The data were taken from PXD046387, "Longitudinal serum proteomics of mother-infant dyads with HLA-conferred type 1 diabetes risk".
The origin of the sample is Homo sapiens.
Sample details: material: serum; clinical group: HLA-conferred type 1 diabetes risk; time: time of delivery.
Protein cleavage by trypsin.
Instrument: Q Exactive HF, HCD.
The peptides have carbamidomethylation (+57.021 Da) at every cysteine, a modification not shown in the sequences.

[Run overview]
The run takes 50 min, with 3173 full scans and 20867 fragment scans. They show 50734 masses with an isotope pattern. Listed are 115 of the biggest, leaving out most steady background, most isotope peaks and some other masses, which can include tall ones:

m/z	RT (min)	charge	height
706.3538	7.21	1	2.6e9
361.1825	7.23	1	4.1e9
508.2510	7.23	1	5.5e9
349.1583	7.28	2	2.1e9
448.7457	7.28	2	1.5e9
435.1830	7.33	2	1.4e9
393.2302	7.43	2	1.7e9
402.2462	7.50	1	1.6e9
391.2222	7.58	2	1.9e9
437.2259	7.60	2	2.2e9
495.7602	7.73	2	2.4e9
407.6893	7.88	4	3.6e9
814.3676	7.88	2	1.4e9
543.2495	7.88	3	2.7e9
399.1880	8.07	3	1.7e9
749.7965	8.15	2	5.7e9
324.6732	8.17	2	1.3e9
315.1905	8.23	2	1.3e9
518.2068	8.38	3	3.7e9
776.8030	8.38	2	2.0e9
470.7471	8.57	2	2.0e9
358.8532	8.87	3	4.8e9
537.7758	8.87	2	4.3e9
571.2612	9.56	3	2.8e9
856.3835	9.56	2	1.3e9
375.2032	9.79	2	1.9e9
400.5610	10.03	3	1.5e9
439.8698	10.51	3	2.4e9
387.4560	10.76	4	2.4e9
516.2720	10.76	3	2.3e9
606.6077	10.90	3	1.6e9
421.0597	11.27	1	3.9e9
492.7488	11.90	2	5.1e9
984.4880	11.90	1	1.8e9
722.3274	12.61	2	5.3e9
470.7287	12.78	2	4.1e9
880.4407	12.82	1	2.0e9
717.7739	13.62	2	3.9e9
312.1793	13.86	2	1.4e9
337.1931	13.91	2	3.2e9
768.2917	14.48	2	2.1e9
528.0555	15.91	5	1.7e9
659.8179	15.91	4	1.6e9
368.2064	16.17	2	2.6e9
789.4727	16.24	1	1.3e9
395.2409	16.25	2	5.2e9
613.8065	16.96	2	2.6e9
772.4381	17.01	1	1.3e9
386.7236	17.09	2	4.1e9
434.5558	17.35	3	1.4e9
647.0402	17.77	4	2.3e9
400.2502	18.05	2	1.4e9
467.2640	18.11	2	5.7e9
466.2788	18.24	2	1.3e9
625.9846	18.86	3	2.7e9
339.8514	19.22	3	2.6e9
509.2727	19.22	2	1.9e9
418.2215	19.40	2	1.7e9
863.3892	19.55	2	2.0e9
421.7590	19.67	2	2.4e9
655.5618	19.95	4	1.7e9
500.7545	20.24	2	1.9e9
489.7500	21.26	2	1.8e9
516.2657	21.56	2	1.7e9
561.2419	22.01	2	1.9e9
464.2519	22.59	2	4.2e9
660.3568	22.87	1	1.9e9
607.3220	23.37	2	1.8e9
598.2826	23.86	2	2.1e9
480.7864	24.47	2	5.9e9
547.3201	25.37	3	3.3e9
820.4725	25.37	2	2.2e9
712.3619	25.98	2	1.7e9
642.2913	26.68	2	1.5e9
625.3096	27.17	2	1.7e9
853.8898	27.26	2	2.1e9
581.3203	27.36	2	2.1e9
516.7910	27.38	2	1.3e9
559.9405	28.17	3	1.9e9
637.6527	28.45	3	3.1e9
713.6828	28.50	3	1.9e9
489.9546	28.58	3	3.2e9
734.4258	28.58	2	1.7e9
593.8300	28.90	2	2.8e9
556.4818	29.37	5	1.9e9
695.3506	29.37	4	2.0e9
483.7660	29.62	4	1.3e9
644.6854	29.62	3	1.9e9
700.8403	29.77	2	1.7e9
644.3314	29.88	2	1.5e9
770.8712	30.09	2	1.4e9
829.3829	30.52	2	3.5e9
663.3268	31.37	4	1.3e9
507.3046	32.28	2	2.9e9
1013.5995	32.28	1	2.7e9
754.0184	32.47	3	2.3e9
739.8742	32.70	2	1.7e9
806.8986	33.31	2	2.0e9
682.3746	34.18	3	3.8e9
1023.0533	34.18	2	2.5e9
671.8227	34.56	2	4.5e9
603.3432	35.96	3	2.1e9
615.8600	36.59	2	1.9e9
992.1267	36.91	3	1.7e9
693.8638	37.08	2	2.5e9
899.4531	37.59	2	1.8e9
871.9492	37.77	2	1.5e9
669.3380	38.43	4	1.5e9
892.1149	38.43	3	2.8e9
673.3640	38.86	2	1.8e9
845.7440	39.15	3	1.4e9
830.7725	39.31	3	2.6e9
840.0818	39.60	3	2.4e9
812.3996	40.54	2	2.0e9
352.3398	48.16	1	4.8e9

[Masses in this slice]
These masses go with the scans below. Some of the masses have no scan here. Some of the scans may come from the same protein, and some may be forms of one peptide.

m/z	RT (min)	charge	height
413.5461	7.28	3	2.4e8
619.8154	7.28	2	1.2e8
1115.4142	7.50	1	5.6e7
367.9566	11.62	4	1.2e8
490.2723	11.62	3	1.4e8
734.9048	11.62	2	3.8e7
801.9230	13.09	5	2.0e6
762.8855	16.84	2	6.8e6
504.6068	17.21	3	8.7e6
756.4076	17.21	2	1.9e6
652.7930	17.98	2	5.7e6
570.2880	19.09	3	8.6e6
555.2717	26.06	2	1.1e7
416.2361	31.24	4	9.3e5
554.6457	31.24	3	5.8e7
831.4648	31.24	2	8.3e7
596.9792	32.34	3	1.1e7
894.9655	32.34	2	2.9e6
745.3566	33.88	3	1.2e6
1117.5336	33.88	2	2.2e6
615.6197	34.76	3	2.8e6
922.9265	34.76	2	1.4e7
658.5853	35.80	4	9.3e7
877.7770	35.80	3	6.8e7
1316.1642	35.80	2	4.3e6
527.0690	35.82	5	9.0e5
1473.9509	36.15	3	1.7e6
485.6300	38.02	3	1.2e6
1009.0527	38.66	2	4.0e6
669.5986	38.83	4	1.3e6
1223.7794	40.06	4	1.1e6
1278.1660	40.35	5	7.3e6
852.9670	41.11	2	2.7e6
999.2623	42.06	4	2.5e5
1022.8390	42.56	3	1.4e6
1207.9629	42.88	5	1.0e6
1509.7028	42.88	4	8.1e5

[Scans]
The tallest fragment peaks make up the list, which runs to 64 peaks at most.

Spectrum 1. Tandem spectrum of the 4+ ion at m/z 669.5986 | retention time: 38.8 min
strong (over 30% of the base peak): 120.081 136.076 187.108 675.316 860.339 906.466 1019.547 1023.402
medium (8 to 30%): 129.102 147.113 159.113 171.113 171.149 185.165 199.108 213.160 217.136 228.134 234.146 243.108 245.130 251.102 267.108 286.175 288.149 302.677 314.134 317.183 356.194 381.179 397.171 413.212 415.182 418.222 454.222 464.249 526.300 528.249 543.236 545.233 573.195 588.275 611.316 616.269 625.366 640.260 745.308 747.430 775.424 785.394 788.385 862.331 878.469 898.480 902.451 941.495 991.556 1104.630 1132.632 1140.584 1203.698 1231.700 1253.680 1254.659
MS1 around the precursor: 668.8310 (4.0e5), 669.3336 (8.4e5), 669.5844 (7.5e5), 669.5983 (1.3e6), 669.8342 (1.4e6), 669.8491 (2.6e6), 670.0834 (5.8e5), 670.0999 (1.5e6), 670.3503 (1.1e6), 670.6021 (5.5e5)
Peak annotations: 147.113 is y1; 234.146 is y2; 381.179 is y3; 528.249 is y4; 675.316 is y5; 902.451 is y7; 418.222 is b3; 775.424 is b6; 906.466 is b7; 1019.547 is b8; 1132.632 is b9; 1231.700 is b10; 129.102 is y1-H2O; 317.183 is y3-CH4SO; 464.249 is y4-CH4SO; 611.316 is y5-CH4SO; 878.469 is b15-H2O++; 747.430 is a6; 991.556 is a8; 1104.630 is a9; 1203.698 is a10; 314.134 is int PTD; 356.194 is int QNI; 415.182 is int PTDT; 543.236 is int PTDTQ; 120.081 is imm. F
Possible sequences:
- FNRPFLMIIVPTDTQNIFFM(ox)SK: 0.99

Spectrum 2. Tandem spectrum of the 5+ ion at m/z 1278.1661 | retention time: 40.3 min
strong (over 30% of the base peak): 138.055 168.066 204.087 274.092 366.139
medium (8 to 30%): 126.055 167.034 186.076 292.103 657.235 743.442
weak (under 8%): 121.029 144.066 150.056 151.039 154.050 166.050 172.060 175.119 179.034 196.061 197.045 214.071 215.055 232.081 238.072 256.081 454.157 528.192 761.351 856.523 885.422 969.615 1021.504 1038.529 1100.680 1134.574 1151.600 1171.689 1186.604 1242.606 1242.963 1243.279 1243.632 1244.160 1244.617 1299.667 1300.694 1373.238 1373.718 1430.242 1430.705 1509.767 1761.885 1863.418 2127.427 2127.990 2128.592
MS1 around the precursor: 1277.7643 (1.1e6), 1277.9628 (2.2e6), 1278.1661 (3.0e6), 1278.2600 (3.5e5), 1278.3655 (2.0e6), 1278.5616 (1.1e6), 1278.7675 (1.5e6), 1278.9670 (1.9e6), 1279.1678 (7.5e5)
Peak annotations: 175.119 is y1; 743.442 is y6; 856.523 is y7; 969.615 is y8; 1171.689 is y10; 1186.604 is y20++; 1299.667 is y22++; 1373.238 is y23++; 1038.529 is b10; 1151.600 is b11; 761.351 is b8-NH3; 1021.504 is b10-NH3; 1134.574 is b11-NH3; 1430.705 is b26-NH3++; 138.055 is HexNAc fragment; 144.066 is HexNAc fragment; 168.066 is HexNAc-2H2O; 186.076 is HexNAc-H2O; 204.087 is HexNAc; 366.139 is HexHexNAc; 528.192 is Hex2HexNAc; 1242.606 is Y1+++; 1761.885 is Y0++; 1863.418 is Y1++
Possible sequences:
- YTGNASALFILPDQDKMEEVEAMLLPETLKR plus an N-glycan near 2864 Da; its composition is open: 0.90

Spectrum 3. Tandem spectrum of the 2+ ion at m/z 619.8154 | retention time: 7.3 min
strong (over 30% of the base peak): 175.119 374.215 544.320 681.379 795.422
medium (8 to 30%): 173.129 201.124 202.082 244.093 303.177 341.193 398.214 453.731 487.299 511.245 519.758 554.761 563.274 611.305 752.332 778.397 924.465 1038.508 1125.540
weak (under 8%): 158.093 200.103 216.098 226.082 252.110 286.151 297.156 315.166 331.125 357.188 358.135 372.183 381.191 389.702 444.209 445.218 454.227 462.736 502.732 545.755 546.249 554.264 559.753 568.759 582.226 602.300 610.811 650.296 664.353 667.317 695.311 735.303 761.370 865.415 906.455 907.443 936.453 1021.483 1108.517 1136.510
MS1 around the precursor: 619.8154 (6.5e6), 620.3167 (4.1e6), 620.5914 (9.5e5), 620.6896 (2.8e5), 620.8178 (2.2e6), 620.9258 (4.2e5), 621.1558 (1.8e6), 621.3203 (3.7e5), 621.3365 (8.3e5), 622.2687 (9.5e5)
Peak annotations: 175.119 is y1; 303.177 is y2; 374.215 is y3; 487.299 is y4; 544.320 is y5; 681.379 is y6; 341.193 is y6++; 795.422 is y7; 398.214 is y7++; 924.465 is y8; 462.736 is y8++; 1038.508 is y9; 519.758 is y9++; 1125.540 is y10; 563.274 is y10++; 201.124 is b2; 315.166 is b3; 444.209 is b4; 695.311 is b6; 752.332 is b7; 865.415 is b8; 936.453 is b9; 158.093 is y1-NH3; 286.151 is y2-NH3; 357.188 is y3-NH3; 664.353 is y6-NH3; 778.397 is y7-NH3; 389.702 is y7-NH3++; 906.455 is y8-H2O; 907.443 is y8-NH3; 453.731 is y8-H2O++; 454.227 is y8-NH3++; 1021.483 is y9-NH3; 511.245 is y9-NH3++; 1108.517 is y10-NH3; 554.264 is y10-H2O++; 554.761 is y10-NH3++; 297.156 is b3-H2O; 735.303 is b7-NH3; 173.129 is a2; 667.317 is a6; 610.811 is precursor-H2O++; 611.305 is precursor-NH3++; 200.103 is int AQ; 202.082 is int SN; 216.098 is int NE-CO; 226.082 is int NE-H2O; 244.093 is int NE; 252.110 is int NH; 331.125 is int SNE; 358.135 is int NEN
Possible sequences:
- LSNENHGIAQR: 0.99

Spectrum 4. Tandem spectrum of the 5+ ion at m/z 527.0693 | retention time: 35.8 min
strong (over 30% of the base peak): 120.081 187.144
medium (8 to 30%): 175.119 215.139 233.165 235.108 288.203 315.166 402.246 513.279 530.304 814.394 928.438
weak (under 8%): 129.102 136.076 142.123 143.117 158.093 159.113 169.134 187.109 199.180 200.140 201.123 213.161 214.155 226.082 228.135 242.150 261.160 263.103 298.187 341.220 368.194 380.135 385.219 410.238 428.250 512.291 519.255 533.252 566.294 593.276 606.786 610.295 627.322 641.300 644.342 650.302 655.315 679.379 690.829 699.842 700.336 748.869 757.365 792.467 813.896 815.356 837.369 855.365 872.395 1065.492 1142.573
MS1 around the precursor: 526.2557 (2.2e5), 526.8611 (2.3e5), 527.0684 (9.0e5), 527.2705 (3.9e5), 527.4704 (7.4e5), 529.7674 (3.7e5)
Peak annotations: 175.119 is y1; 288.203 is y2; 402.246 is y3; 530.304 is y4; 644.342 is y5; 215.139 is b2; 1142.573 is b10; 757.365 is b13++; 158.093 is y1-NH3; 385.219 is y3-NH3; 512.291 is y4-H2O; 513.279 is y4-NH3; 627.322 is y5-NH3; 187.144 is a2; 159.113 is int SV-CO; 187.109 is int SV; 200.140 is int NI-CO; 213.161 is int VI; 228.135 is int NI; 235.108 is int FS; 263.103 is int DF; 120.081 is imm. F
Possible sequences:
- TILDDLRAEDHFSVIDFNQNIR: 0.90

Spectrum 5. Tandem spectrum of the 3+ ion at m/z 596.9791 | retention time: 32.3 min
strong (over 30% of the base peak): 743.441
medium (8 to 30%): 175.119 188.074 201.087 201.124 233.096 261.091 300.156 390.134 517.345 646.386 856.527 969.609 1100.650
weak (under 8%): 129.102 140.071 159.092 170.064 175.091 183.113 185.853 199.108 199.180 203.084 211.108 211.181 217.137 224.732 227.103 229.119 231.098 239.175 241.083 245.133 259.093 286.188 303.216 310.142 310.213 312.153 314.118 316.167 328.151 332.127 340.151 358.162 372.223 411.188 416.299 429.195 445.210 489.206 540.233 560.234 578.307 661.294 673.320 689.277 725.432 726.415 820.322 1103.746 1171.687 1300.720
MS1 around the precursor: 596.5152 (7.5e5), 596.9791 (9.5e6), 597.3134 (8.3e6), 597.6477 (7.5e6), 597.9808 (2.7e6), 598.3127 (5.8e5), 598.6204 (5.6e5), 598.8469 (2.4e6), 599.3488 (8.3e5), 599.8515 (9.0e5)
Peak annotations: 175.119 is y1; 303.216 is y2; 416.299 is y3; 517.345 is y4; 646.386 is y5; 743.441 is y6; 372.223 is y6++; 856.527 is y7; 969.609 is y8; 1100.650 is y9; 1171.687 is y10; 1300.720 is y11; 261.091 is b2; 390.134 is b3; 489.206 is b4; 689.277 is b6; 820.322 is b7; 286.188 is y2-NH3; 725.432 is y6-H2O; 726.415 is y6-NH3; 233.096 is a2; 175.091 is int AM-CO; 199.108 is int PE-CO; 201.087 is int EA; 201.124 is int EV-CO; 203.084 is int AM; 211.108 is int EV-H2O; 217.137 is int ML-CO; 227.103 is int PE; 229.119 is int EV; 231.098 is int ET; 241.083 is int EE-H2O; 245.133 is int ML; 259.093 is int EE; 300.156 is int VEA; 310.142 is int PET-H2O; 314.118 is int EAM-H2O; 316.167 is int AML; 328.151 is int PET; 332.127 is int EAM; 340.151 is int EEV-H2O; 358.162 is int EEV; 429.195 is int EVEA; 445.210 is int EAML
Possible sequences:
- MEEVEAMLLPETLKR: 0.99

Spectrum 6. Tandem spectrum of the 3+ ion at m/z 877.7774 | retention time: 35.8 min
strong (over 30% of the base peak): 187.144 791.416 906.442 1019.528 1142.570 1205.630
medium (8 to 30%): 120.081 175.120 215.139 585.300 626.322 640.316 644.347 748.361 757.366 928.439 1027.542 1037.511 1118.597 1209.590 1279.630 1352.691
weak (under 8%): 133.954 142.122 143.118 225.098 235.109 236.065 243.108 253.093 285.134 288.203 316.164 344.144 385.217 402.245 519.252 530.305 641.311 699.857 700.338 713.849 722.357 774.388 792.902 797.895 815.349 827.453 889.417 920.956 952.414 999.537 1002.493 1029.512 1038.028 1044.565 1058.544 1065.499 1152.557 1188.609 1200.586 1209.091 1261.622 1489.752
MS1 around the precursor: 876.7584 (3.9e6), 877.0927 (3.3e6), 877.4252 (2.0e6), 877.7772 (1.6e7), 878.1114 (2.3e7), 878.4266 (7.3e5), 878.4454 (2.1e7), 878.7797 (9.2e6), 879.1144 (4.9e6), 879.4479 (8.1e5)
The same neutral mass as scan 4, in a different charge state and at about the same time. The peaks in common include scan 4's b2, b10, b13++, y1, y2, y3, y4 and y5.
Peak annotations: 175.120 is y1; 288.203 is y2; 402.245 is y3; 530.305 is y4; 644.347 is y5; 791.416 is y6; 906.442 is y7; 1019.528 is y8; 1118.597 is y9; 1205.630 is y10; 1352.691 is y11; 1489.752 is y12; 1152.557 is y19++; 1209.091 is y20++; 215.139 is b2; 827.453 is b7; 1027.542 is b9; 1142.570 is b10; 1279.630 is b11; 640.316 is b11++; 713.849 is b12++; 757.366 is b13++; 920.956 is b16++; 385.217 is y3-NH3; 774.388 is y6-NH3; 889.417 is y7-NH3; 1002.493 is y8-NH3; 1188.609 is y10-NH3; 1200.586 is y20-NH3++; 1261.622 is b11-H2O; 748.361 is b13-H2O++; 797.895 is b14-H2O++; 187.144 is a2; 225.098 is int DH-CO; 235.109 is int FS; 243.108 is int NQ; 253.093 is int DH; 285.134 is int HF; 344.144 is int LDD; 120.081 is imm. F; 1209.590 is y20++ isotope
Possible sequences:
- TILDDLRAEDHFSVIDFNQNIR: 0.99

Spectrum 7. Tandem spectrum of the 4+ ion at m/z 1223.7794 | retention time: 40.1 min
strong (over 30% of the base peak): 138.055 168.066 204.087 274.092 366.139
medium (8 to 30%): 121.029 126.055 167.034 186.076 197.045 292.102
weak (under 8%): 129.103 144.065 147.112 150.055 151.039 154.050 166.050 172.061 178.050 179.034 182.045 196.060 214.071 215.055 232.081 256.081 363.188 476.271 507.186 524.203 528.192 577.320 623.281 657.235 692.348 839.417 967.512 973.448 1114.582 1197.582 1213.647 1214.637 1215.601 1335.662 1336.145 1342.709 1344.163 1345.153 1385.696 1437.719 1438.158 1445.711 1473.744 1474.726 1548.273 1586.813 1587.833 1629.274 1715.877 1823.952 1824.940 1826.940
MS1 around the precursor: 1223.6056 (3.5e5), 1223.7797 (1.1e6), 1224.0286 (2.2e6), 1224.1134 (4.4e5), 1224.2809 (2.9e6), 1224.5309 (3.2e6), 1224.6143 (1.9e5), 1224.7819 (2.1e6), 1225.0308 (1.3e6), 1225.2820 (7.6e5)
Peak annotations: 147.112 is y1; 363.188 is y3; 476.271 is y4; 577.320 is y5; 692.348 is y6; 839.417 is y7; 967.512 is y8; 1114.582 is y9; 1213.647 is y10; 1342.709 is y11; 1473.744 is y12; 1586.813 is y13; 973.448 is b9; 129.103 is y1-H2O; 1824.940 is y15-H2O; 1197.582 is b21-H2O++; 138.055 is HexNAc fragment; 144.065 is HexNAc fragment; 168.066 is HexNAc-2H2O; 186.076 is HexNAc-H2O; 204.087 is HexNAc; 274.092 is NeuAc-H2O; 292.102 is NeuAc; 366.139 is HexHexNAc; 528.192 is Hex2HexNAc; 657.235 is HexHexNAcNeuAc; 1344.163 is Y0++; 1445.711 is Y1++
Possible sequences:
- LGACN(HexNAc4Hex5NeuAc2)DTLQQLMEVFKFDTISEK: 0.90

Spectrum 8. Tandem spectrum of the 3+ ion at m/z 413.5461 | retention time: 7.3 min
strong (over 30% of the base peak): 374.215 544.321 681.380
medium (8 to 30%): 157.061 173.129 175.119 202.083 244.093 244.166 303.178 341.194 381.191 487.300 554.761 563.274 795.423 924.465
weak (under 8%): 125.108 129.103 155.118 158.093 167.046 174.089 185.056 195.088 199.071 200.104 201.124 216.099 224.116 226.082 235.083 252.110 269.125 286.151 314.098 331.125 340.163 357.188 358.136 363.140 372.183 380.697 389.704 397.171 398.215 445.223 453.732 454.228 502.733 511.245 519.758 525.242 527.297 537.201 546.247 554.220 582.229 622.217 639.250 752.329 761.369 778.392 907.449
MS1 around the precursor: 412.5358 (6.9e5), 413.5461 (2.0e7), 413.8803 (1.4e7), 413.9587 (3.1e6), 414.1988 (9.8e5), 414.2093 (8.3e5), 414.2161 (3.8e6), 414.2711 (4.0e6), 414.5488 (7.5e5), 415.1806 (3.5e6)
Same neutral mass as scan 3, at another charge and at about the same time. The peaks in common include that scan's y5, y6, y6++, y7, y7++, y8, y9++ and y10++.
Peak annotations: 175.119 is y1; 303.178 is y2; 374.215 is y3; 487.300 is y4; 544.321 is y5; 681.380 is y6; 341.194 is y6++; 795.423 is y7; 398.215 is y7++; 924.465 is y8; 519.758 is y9++; 563.274 is y10++; 201.124 is b2; 752.329 is b7; 158.093 is y1-NH3; 286.151 is y2-NH3; 357.188 is y3-NH3; 527.297 is y5-NH3; 778.392 is y7-NH3; 389.704 is y7-NH3++; 453.732 is y8-H2O++; 454.228 is y8-NH3++; 511.245 is y9-NH3++; 554.761 is y10-NH3++; 173.129 is a2; 174.089 is int SN-CO; 195.088 is int HG; 200.104 is int AQ; 202.083 is int SN; 216.099 is int NE-CO; 224.116 is int NH-CO; 226.082 is int NE-H2O; 244.093 is int NE; 252.110 is int NH; 331.125 is int SNE; 358.136 is int NEN
Possible sequences:
- LSNENHGIAQR: 0.99

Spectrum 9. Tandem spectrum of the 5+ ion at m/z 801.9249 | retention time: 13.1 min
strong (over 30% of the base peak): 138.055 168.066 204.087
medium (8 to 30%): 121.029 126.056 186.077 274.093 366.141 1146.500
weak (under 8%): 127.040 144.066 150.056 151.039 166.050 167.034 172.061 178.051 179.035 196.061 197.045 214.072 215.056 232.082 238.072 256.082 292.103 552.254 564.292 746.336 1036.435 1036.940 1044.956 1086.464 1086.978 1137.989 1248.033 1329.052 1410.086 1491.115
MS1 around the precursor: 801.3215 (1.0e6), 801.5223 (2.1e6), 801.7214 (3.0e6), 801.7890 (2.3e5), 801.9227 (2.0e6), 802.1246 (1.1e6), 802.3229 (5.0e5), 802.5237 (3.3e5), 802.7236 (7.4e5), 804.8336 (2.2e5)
Peak annotations: -
Possible sequences: unidentified

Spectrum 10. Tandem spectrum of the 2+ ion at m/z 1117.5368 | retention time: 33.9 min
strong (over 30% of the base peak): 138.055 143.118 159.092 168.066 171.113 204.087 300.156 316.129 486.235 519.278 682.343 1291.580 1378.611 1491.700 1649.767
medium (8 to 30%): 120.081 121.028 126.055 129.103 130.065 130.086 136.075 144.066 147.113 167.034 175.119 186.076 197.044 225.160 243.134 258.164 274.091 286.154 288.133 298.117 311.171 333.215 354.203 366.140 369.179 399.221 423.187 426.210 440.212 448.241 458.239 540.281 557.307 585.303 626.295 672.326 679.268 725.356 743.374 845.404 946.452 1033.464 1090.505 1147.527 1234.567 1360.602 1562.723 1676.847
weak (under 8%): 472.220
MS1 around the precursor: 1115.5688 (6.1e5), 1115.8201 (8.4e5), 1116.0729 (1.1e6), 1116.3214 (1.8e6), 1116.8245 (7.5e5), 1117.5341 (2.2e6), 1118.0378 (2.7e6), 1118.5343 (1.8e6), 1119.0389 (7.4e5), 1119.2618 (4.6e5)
Peak annotations: 147.113 is y1; 333.215 is y3; 448.241 is y4; 519.278 is y5; 682.343 is y6; 845.404 is y7; 946.452 is y8; 1090.505 is y10; 1147.527 is y11; 1234.567 is y12; 1291.580 is y13; 1378.611 is y14; 1491.700 is y15; 1562.723 is y16; 1649.767 is y17; 171.113 is b2; 300.156 is b3; 486.235 is b4; 585.303 is b5; 743.374 is b7; 129.103 is y1-H2O; 130.086 is y1-NH3; 1360.602 is y14-H2O; 725.356 is b7-H2O; 143.118 is a2; 458.239 is a4; 557.307 is a5; 243.134 is int LE; 286.154 is int WV; 288.133 is int EW-CO; 298.117 is int EW-H2O; 316.129 is int EW; 136.075 is imm. Y; 159.092 is imm. W
Possible sequences:
- GLEWVSAISGSGGSTYYADSVK: 0.99

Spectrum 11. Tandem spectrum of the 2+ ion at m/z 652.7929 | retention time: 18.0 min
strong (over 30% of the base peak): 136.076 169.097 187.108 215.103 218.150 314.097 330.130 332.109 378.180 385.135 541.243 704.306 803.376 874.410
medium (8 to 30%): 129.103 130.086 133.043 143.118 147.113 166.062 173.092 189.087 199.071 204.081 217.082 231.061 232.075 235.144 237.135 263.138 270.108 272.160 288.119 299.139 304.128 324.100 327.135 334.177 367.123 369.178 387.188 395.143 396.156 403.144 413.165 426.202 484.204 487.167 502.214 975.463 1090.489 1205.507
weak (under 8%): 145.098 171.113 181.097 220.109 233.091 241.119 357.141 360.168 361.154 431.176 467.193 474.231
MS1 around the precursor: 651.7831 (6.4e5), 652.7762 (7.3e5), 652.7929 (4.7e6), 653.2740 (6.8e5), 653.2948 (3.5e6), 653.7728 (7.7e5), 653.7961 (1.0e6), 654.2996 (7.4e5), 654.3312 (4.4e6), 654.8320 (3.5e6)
Peak annotations: 147.113 is y1; 218.150 is y2; 378.180 is y3; 541.243 is y4; 704.306 is y5; 803.376 is y6; 874.410 is y7; 975.463 is y8; 1090.489 is y9; 215.103 is b2; 330.130 is b3; 431.176 is b4; 502.214 is b5; 129.103 is y1-H2O; 130.086 is y1-NH3; 360.168 is y3-H2O; 361.154 is y3-NH3; 413.165 is b4-H2O; 484.204 is b5-H2O; 187.108 is a2; 143.118 is int AV-CO; 145.098 is int TA-CO; 171.113 is int AV; 173.092 is int TA; 189.087 is int DT-CO; 199.071 is int DT-H2O; 204.081 is int CA-CO; 217.082 is int DT; 232.075 is int CA; 235.144 is int VY-CO; 263.138 is int VY; 270.108 is int DTA-H2O; 272.160 is int TAV; 288.119 is int DTA; 299.139 is int YY-CO; 324.100 is int YC; 327.135 is int YY; 334.177 is int AVY; 387.188 is int DTAV; 426.202 is int VYY; 487.167 is int YYC; 133.043 is imm. C(cam); 136.076 is imm. Y
Possible sequences:
- AE(me)DTAVYYCAK: 0.90

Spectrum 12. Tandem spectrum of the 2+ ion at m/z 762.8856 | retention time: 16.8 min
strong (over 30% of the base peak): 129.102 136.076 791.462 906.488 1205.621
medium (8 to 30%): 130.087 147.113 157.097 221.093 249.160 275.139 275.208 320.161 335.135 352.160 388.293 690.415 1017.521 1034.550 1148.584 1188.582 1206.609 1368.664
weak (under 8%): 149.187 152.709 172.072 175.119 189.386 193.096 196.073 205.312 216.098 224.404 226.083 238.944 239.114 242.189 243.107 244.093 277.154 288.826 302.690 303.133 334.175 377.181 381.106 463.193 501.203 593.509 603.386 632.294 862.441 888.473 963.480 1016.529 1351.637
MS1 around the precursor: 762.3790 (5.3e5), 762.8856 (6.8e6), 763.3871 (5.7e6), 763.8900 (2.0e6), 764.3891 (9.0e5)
Peak annotations: 147.113 is y1; 275.208 is y2; 388.293 is y3; 603.386 is y5; 690.415 is y6; 791.462 is y7; 906.488 is y8; 1034.550 is y9; 1148.584 is y10; 1205.621 is y11; 1368.664 is y12; 157.097 is b1; 320.161 is b2; 377.181 is b3; 130.087 is y1-NH3; 888.473 is y8-H2O; 1016.529 is y9-H2O; 1017.521 is y9-NH3; 1188.582 is y11-NH3; 1351.637 is y12-NH3; 129.102 is a1; 172.072 is int GN; 193.096 is int YG-CO; 216.098 is int SQ; 221.093 is int YG; 242.189 is int LK; 243.107 is int NQ; 244.093 is int QD; 335.135 is int YGN; 463.193 is int YGNQ; 136.076 is imm. Y
Possible sequences:
- (carb)-IYGNQDTSSQLKK: 0.85

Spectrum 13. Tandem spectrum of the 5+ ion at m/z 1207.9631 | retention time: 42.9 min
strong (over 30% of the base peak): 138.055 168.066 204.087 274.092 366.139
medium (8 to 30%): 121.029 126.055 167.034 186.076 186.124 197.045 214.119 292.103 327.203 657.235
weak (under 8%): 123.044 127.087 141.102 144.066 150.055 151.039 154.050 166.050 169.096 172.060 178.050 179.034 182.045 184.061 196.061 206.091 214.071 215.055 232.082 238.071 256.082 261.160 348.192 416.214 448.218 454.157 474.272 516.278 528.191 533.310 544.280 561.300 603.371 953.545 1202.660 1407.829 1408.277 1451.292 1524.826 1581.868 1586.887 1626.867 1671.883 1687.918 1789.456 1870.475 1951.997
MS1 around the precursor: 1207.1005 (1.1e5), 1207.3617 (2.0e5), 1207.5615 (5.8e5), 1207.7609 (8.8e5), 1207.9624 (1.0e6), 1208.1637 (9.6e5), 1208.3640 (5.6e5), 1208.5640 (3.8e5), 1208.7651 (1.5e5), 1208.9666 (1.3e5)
Peak annotations: -
Possible sequences: unidentified

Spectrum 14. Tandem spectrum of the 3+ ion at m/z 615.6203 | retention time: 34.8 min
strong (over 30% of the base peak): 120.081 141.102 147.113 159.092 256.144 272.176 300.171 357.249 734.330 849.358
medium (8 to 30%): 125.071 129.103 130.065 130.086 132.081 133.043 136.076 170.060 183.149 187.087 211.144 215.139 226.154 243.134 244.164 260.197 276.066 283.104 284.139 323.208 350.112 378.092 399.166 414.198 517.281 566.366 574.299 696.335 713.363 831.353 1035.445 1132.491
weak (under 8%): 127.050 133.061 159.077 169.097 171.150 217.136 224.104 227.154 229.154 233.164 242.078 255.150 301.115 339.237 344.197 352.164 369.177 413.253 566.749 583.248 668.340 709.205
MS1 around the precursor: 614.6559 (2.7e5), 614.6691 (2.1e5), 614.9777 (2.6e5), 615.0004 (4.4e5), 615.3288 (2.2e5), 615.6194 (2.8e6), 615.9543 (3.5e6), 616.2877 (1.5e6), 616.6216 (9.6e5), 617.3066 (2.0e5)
Peak annotations: 147.113 is y1; 260.197 is y2; 357.249 is y3; 517.281 is y4; 574.299 is y5; 734.330 is y6; 849.358 is y7; 1035.445 is y8; 1132.491 is y9; 566.749 is y9++; 300.171 is b2; 413.253 is b3; 713.363 is b6; 129.103 is y1-H2O; 130.086 is y1-NH3; 339.237 is y3-H2O; 831.353 is y7-H2O; 696.335 is b6-NH3; 272.176 is a2; 183.149 is int PL-CO; 211.144 is int PL; 215.139 is int LE-CO; 243.134 is int LE; 256.144 is int PW-CO; 276.066 is int DC; 283.104 is int EGN-H2O; 284.139 is int PW; 301.115 is int EGN; 378.092 is int CGC; 399.166 is int PWD; 414.198 is int LEGN; 133.043 is imm. C(cam); 159.092 is imm. W
Possible sequences:
- LWLEGNPWDCGCPLK: 0.99

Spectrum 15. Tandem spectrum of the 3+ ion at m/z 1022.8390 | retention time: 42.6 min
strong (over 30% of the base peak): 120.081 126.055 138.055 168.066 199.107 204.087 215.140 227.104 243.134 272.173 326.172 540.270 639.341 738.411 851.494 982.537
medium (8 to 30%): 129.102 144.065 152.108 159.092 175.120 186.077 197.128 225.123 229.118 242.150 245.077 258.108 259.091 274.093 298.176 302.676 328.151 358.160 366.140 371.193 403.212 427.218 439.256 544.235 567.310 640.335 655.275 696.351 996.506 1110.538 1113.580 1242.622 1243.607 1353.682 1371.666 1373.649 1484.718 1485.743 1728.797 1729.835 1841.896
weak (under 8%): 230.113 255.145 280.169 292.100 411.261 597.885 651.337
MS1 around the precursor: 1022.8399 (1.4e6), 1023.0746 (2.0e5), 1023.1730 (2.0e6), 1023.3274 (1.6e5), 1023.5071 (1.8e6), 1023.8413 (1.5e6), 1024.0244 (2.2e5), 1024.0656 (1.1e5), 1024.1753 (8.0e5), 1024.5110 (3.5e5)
Peak annotations: 175.120 is y1; 272.173 is y2; 403.212 is y3; 540.270 is y4; 639.341 is y5; 738.411 is y6; 851.494 is y7; 982.537 is y8; 1113.580 is y9; 1242.622 is y10; 1371.666 is y11; 1728.797 is y14; 1841.896 is y15; 243.134 is b2; 255.145 is y2-NH3; 225.123 is b2-H2O; 326.172 is b3-H2O; 651.337 is b6-H2O; 215.140 is a2; 199.107 is int TP; 227.104 is int PE; 229.118 is int EV; 230.113 is int QE-CO; 242.150 is int LQ; 245.077 is int DE; 258.108 is int QE; 259.091 is int EE; 328.151 is int TPE; 358.160 is int LDE; 371.193 is int LQE; 427.218 is int TPEV; 439.256 is int PEVL; 567.310 is int PEVLQ; 159.092 is imm. W
Possible sequences:
- ELTPEVLQEWLDELEEMMLVVHMPR: 0.99

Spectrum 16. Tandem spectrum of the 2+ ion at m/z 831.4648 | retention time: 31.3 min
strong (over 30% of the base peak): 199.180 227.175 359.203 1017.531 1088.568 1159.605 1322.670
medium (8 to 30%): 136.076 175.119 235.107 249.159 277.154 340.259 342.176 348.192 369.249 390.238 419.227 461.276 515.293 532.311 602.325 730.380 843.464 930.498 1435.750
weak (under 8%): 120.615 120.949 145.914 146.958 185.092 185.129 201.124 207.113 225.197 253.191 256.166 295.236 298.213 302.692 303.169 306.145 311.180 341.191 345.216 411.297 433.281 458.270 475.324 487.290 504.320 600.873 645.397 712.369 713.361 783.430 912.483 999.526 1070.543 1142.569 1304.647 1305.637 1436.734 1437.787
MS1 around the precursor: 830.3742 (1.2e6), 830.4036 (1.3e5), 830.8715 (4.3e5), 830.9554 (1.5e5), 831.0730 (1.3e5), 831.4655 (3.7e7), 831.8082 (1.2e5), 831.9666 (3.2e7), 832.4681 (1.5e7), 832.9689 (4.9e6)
Peak annotations: 175.119 is y1; 359.203 is y3; 458.270 is y4; 515.293 is y5; 602.325 is y6; 730.380 is y7; 843.464 is y8; 930.498 is y9; 1017.531 is y10; 1088.568 is y11; 1159.605 is y12; 1322.670 is y13; 1435.750 is y14; 227.175 is b2; 340.259 is b3; 645.397 is b6; 341.191 is y3-H2O; 342.176 is y3-NH3; 712.369 is y7-H2O; 713.361 is y7-NH3; 912.483 is y9-H2O; 999.526 is y10-H2O; 1142.569 is y12-NH3; 1304.647 is y13-H2O; 1305.637 is y13-NH3; 199.180 is a2; 185.092 is int PS; 201.124 is int SL; 207.113 is int YA-CO; 235.107 is int YA; 249.159 is int IY-CO; 277.154 is int IY; 306.145 is int YAA; 348.192 is int IYA; 390.238 is int LIY; 419.227 is int IYAA; 461.276 is int LIYA; 136.076 is imm. Y
Possible sequences:
- LLIYAASSLQSGVPSR: 0.99

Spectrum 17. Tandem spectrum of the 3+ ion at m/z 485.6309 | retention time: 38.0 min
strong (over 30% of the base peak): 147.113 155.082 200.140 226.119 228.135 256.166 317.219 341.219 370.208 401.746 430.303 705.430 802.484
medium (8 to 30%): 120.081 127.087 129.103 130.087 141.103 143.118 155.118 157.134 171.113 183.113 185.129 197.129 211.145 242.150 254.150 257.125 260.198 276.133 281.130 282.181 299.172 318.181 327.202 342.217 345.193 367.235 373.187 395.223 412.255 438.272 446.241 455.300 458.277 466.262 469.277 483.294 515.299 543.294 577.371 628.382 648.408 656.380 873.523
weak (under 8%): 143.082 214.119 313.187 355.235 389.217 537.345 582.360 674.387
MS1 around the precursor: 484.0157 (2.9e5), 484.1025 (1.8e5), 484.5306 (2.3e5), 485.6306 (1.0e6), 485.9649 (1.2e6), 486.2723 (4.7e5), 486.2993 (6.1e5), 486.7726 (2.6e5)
Peak annotations: 147.113 is y1; 260.198 is y2; 317.219 is y3; 430.303 is y4; 577.371 is y5; 648.408 is y6; 705.430 is y7; 802.484 is y8; 401.746 is y8++; 873.523 is y9; 228.135 is b2; 341.219 is b3; 412.255 is b4; 483.294 is b5; 582.360 is b6; 129.103 is y1-H2O; 130.087 is y1-NH3; 466.262 is b5-NH3; 200.140 is a2; 455.300 is a5; 127.087 is int PG-CO; 143.082 is int AA; 143.118 is int AV-CO; 155.082 is int PG; 157.134 is int IA-CO; 171.113 is int AV; 185.129 is int IA; 226.119 is int APG; 242.150 is int AAV; 256.166 is int IAA; 276.133 is int GAF; 313.187 is int AAVA; 318.181 is int FLG; 355.235 is int IAAV; 373.187 is int PGAF; 389.217 is int GAFL; 543.294 is int PGAFLG; 120.081 is imm. F
Possible sequences:
- NLIAAVAPGAFLGLK: 0.99

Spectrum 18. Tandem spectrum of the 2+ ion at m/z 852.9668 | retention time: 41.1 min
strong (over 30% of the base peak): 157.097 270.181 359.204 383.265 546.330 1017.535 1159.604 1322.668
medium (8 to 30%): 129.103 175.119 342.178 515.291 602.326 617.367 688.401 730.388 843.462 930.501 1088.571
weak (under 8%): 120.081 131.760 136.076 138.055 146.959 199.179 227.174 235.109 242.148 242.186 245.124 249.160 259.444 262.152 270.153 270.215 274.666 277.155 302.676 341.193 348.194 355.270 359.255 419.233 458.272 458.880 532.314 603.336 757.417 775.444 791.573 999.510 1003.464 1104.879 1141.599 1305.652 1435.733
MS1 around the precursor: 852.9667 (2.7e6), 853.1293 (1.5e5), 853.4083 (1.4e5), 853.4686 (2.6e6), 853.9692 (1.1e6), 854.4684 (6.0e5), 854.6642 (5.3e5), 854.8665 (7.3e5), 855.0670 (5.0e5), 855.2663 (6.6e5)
Compared with scan 16, this peptide measures about 43.00 Da heavier. Recurring here: that scan's y6, y7, y8, y9, y10, y11, y12 and y13. Shifted by that mass: that scan's b2 to 270.181, b3 to 383.265, b6 to 688.401.
Peak annotations: 175.119 is y1; 262.152 is y2; 359.204 is y3; 458.272 is y4; 515.291 is y5; 602.326 is y6; 730.388 is y7; 843.462 is y8; 930.501 is y9; 1017.535 is y10; 1088.571 is y11; 1159.604 is y12; 1322.668 is y13; 157.097 is b1; 270.181 is b2; 383.265 is b3; 546.330 is b4; 617.367 is b5; 688.401 is b6; 775.444 is b7; 245.124 is y2-NH3; 341.193 is y3-H2O; 342.178 is y3-NH3; 999.510 is y10-H2O; 1141.599 is y12-H2O; 1305.652 is y13-NH3; 757.417 is b7-H2O; 129.103 is a1; 242.186 is a2; 355.270 is a3; 199.179 is int LI-CO; 227.174 is int LI; 235.109 is int YA; 242.148 is int LQ; 249.160 is int IY-CO; 277.155 is int IY; 348.194 is int IYA; 136.076 is imm. Y
Possible sequences:
- (carb)-LLIYAASSLQSGVPSR: 0.90

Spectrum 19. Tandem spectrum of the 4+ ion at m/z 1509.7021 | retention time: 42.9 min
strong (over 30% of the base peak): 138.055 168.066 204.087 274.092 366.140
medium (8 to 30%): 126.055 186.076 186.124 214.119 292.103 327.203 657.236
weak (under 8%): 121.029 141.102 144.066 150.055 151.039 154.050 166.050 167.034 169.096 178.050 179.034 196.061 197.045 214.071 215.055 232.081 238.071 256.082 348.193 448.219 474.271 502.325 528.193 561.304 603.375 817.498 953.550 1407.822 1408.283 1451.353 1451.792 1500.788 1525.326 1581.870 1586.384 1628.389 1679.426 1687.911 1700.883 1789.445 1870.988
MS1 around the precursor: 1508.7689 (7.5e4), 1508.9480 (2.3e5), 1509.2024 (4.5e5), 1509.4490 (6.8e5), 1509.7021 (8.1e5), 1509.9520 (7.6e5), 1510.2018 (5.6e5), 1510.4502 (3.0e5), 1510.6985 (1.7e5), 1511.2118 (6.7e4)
Peak annotations: -
Possible sequences: unknown

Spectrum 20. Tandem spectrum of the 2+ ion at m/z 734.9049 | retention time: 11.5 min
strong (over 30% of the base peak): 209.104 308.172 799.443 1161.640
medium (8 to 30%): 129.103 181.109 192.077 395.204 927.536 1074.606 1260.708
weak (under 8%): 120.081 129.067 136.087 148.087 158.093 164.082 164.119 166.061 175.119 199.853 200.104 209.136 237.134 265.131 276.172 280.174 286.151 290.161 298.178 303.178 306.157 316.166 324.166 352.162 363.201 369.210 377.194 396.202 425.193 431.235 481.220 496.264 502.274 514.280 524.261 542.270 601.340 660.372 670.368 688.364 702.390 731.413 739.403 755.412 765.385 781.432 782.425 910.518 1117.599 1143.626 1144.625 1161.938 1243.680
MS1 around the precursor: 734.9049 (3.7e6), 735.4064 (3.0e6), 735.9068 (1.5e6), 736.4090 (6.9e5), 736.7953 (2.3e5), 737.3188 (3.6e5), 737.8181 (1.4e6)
Peak annotations: 175.119 is y1; 303.178 is y2; 431.235 is y3; 502.274 is y4; 601.340 is y5; 702.390 is y6; 799.443 is y7; 927.536 is y8; 1074.606 is y9; 1161.640 is y10; 1260.708 is y11; 209.104 is b2; 308.172 is b3; 395.204 is b4; 542.270 is b5; 670.368 is b6; 158.093 is y1-NH3; 286.151 is y2-NH3; 781.432 is y7-H2O; 910.518 is y8-NH3; 1143.626 is y10-H2O; 1243.680 is y11-NH3; 290.161 is b3-H2O; 377.194 is b4-H2O; 524.261 is b5-H2O; 181.109 is a2; 280.174 is a3; 514.280 is a5; 200.104 is int AQ; 237.134 is int HV; 276.172 is int FK; 298.178 is int PTV; 306.157 is int HVS-H2O; 324.166 is int HVS; 363.201 is int SFK; 120.081 is imm. F
Possible sequences:
- AHVSFKPTVAQQR: 0.99

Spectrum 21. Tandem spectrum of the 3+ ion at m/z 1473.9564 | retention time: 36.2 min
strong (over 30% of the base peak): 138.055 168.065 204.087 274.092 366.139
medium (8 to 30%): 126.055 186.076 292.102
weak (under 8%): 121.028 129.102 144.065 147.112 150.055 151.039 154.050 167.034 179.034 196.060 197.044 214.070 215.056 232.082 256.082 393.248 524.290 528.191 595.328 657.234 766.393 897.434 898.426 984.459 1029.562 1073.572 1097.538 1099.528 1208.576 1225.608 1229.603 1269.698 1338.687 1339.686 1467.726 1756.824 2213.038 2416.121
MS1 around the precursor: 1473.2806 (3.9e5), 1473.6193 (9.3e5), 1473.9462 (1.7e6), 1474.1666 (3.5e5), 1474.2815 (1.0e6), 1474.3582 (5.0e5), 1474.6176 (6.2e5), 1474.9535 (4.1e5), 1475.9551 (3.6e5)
Peak annotations: 147.112 is y1; 393.248 is y3; 524.290 is y4; 595.328 is y5; 766.393 is y7; 897.434 is y8; 984.459 is y9; 1097.538 is y10; 1225.608 is y11; 1338.687 is y12; 1467.726 is y13; 1756.824 is y16; 1229.603 is b11; 129.102 is y1-H2O; 1208.576 is y11-NH3; 138.055 is HexNAc fragment; 144.065 is HexNAc fragment; 168.065 is HexNAc-2H2O; 186.076 is HexNAc-H2O; 204.087 is HexNAc; 274.092 is NeuAc-H2O; 292.102 is NeuAc; 366.139 is HexHexNAc; 528.191 is Hex2HexNAc; 657.234 is HexHexNAcNeuAc; 2213.038 is Y0; 2416.121 is Y1; 1339.686 is y12 isotope
Possible sequences:
- TLN(HexNAc4Hex5NeuAc2)QSSDELQLSMGNAMFVK via the M+2 peak: 0.90

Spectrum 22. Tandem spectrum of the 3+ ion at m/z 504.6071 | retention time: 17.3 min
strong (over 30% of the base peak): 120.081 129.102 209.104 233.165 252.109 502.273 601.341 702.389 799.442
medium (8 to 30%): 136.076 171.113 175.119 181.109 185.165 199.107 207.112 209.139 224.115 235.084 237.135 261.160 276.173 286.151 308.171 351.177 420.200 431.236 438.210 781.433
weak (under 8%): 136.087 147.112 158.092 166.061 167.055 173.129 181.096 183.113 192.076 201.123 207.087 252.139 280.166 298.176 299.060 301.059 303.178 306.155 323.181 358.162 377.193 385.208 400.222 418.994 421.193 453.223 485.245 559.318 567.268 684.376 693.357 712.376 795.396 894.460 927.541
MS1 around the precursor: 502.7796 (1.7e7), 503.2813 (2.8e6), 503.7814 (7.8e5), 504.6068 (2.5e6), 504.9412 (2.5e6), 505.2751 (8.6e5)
Relative to scan 20, the neutral mass is about 43.00 Da heavier. Recurring here: scan 20's y1, y2, y3, y4, y5, y6, y7 and y8. Moved by the same mass: that scan's b2 to 252.109, b3 to 351.177, b4 to 438.210.
Peak annotations: 175.119 is y1; 303.178 is y2; 431.236 is y3; 502.273 is y4; 601.341 is y5; 702.389 is y6; 799.442 is y7; 400.222 is y7++; 927.541 is y8; 252.109 is b2; 351.177 is b3; 438.210 is b4; 158.092 is y1-NH3; 286.151 is y2-NH3; 485.245 is y4-NH3; 684.376 is y6-H2O; 781.433 is y7-H2O; 420.200 is b4-H2O; 567.268 is b5-H2O; 224.115 is a2; 323.181 is a3; 171.113 is int VA; 173.129 is int TV-CO; 181.096 is int PT-H2O; 183.113 is int TV-H2O; 199.107 is int PT; 201.123 is int TV; 209.139 is int HV-CO; 237.135 is int HV; 276.173 is int FK; 280.166 is int PTV-H2O; 298.176 is int PTV; 120.081 is imm. F
Possible sequences:
- (carb)-AHVSFKPTVAQQR: 0.90

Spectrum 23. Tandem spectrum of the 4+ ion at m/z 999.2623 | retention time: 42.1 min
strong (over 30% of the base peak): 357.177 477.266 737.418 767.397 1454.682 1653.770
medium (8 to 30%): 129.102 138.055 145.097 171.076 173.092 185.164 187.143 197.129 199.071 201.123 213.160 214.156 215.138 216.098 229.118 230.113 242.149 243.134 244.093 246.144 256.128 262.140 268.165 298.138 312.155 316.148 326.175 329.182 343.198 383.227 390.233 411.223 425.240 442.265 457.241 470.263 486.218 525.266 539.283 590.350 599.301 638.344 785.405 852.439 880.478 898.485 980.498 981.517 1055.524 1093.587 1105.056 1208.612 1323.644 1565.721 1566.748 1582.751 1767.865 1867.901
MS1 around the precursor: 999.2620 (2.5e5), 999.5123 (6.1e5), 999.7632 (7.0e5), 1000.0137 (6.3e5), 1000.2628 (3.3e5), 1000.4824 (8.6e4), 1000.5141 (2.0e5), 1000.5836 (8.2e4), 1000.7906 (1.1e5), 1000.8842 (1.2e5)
Peak annotations: 262.140 is y2; 390.233 is y3; 477.266 is y4; 590.350 is y5; 737.418 is y6; 852.439 is y7; 980.498 is y8; 1093.587 is y9; 1208.612 is y10; 1323.644 is y11; 1454.682 is y12; 1582.751 is y13; 1653.770 is y14; 1867.901 is y16; 1055.524 is y18++; 1105.056 is y19++; 229.118 is b2; 357.177 is b3; 470.263 is b4; 599.301 is b5; 785.405 is b7; 898.485 is b8; 129.102 is y1-H2O; 1565.721 is y13-NH3; 767.397 is b7-H2O; 880.478 is b8-H2O; 981.517 is b9-H2O; 201.123 is a2; 329.182 is a3; 442.265 is a4; 145.097 is int TA-CO; 173.092 is int TA; 185.164 is int VI-CO; 187.143 is int IT-CO; 197.129 is int IT-H2O; 213.160 is int VI; 214.156 is int QI-CO; 215.138 is int IT; 216.098 is int NT; 230.113 is int TQ; 242.149 is int QI; 243.134 is int IE; 244.093 is int DQ; 298.138 is int ESV-H2O; 316.148 is int ESV; 343.198 is int TQL; 457.241 is int NTQL; 486.218 is int DQIE
Possible sequences:
- LDQIESVITATSANTQLVLETLAQMDDLQDFLSKDK: 0.99

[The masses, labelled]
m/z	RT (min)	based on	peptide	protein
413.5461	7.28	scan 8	LSNENHGIAQR	ITIH2
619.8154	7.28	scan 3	LSNENHGIAQR	ITIH2
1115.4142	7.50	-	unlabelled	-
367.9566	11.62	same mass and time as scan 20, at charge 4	AHVSFKPTVAQQR	ITIH2
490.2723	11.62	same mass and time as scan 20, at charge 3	AHVSFKPTVAQQR	ITIH2
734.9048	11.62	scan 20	AHVSFKPTVAQQR	ITIH2
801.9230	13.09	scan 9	unlabelled	-
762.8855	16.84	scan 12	(carb)-IYGNQDTSSQLKK	ITIH2
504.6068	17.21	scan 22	(carb)-AHVSFKPTVAQQR	ITIH2
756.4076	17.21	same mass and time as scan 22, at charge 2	(carb)-AHVSFKPTVAQQR	ITIH2
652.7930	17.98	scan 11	AE(me)DTAVYYCAK	IGHV3-23 (or a close relative)
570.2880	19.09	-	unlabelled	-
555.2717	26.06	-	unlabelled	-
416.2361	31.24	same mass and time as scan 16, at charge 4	LLIYAASSLQSGVPSR	IGKV1D-12 (or a close relative)
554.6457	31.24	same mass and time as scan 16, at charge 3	LLIYAASSLQSGVPSR	IGKV1D-12 (or a close relative)
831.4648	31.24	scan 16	LLIYAASSLQSGVPSR	IGKV1D-12 (or a close relative)
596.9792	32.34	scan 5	MEEVEAMLLPETLKR	SERPINA3
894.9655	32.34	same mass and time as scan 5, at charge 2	MEEVEAMLLPETLKR	SERPINA3
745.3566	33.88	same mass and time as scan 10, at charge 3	GLEWVSAISGSGGSTYYADSVK	IGHV3-23
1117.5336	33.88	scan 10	GLEWVSAISGSGGSTYYADSVK	IGHV3-23
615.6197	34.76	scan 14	LWLEGNPWDCGCPLK	IGFALS
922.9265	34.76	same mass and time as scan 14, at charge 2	LWLEGNPWDCGCPLK	IGFALS
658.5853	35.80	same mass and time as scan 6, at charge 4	TILDDLRAEDHFSVIDFNQNIR	ITIH2
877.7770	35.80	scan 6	TILDDLRAEDHFSVIDFNQNIR	ITIH2
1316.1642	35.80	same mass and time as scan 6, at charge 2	TILDDLRAEDHFSVIDFNQNIR	ITIH2
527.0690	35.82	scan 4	TILDDLRAEDHFSVIDFNQNIR	ITIH2
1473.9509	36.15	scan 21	TLN(HexNAc4Hex5NeuAc2)QSSDELQLSMGNAMFVK via the M+2 peak	SERPINA3
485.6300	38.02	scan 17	NLIAAVAPGAFLGLK	IGFALS
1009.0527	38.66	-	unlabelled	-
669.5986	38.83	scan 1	FNRPFLMIIVPTDTQNIFFM(ox)SK	SERPINA3
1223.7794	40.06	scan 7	LGACN(HexNAc4Hex5NeuAc2)DTLQQLMEVFKFDTISEK	SERPINC1
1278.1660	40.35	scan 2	YTGNASALFILPDQDKMEEVEAMLLPETLKR, glycosylated (about 2864 Da of glycan, composition uncertain)	SERPINA3
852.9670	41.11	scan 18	(carb)-LLIYAASSLQSGVPSR	IGKV1D-12 (or a close relative)
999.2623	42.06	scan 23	LDQIESVITATSANTQLVLETLAQMDDLQDFLSKDK	ITIH2
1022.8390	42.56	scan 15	ELTPEVLQEWLDELEEMMLVVHMPR	SERPINC1
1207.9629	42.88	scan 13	unlabelled	-
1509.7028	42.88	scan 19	unlabelled	-

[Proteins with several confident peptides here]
- Scans 1, 2, 5 and 21: 4 peptides of Alpha-1-antichymotrypsin (SERPINA3, P01011). These scans cover residues 125-144, 268-298 and 395-416 of its 423 residues.
- Scans 3, 4, 6, 8, 12, 20, 22 and 23: 5 peptides of Inter-alpha-trypsin inhibitor heavy chain H2 (ITIH2, P19823). These scans cover residues 247-259, 335-356, 465-488 and 538-573 of its 946 residues.
- Scans 7 and 15: 2 peptides of Antithrombin-III (SERPINC1, P01008). These scans cover residues 124-146 and 330-354 of its 464 residues.
- Scans 10 and 11: 2 peptides of Immunoglobulin heavy variable 3-23 (IGHV3-23, P01764). These scans cover residues 63-84 and 107-117 of its 117 residues. 1 of the peptides could also come from a close relative.
- Scans 14 and 17: 2 peptides of Insulin-like growth factor-binding protein complex acid labile subunit (IGFALS, P35858). These scans cover residues 252-266 and 531-545 of its 605 residues.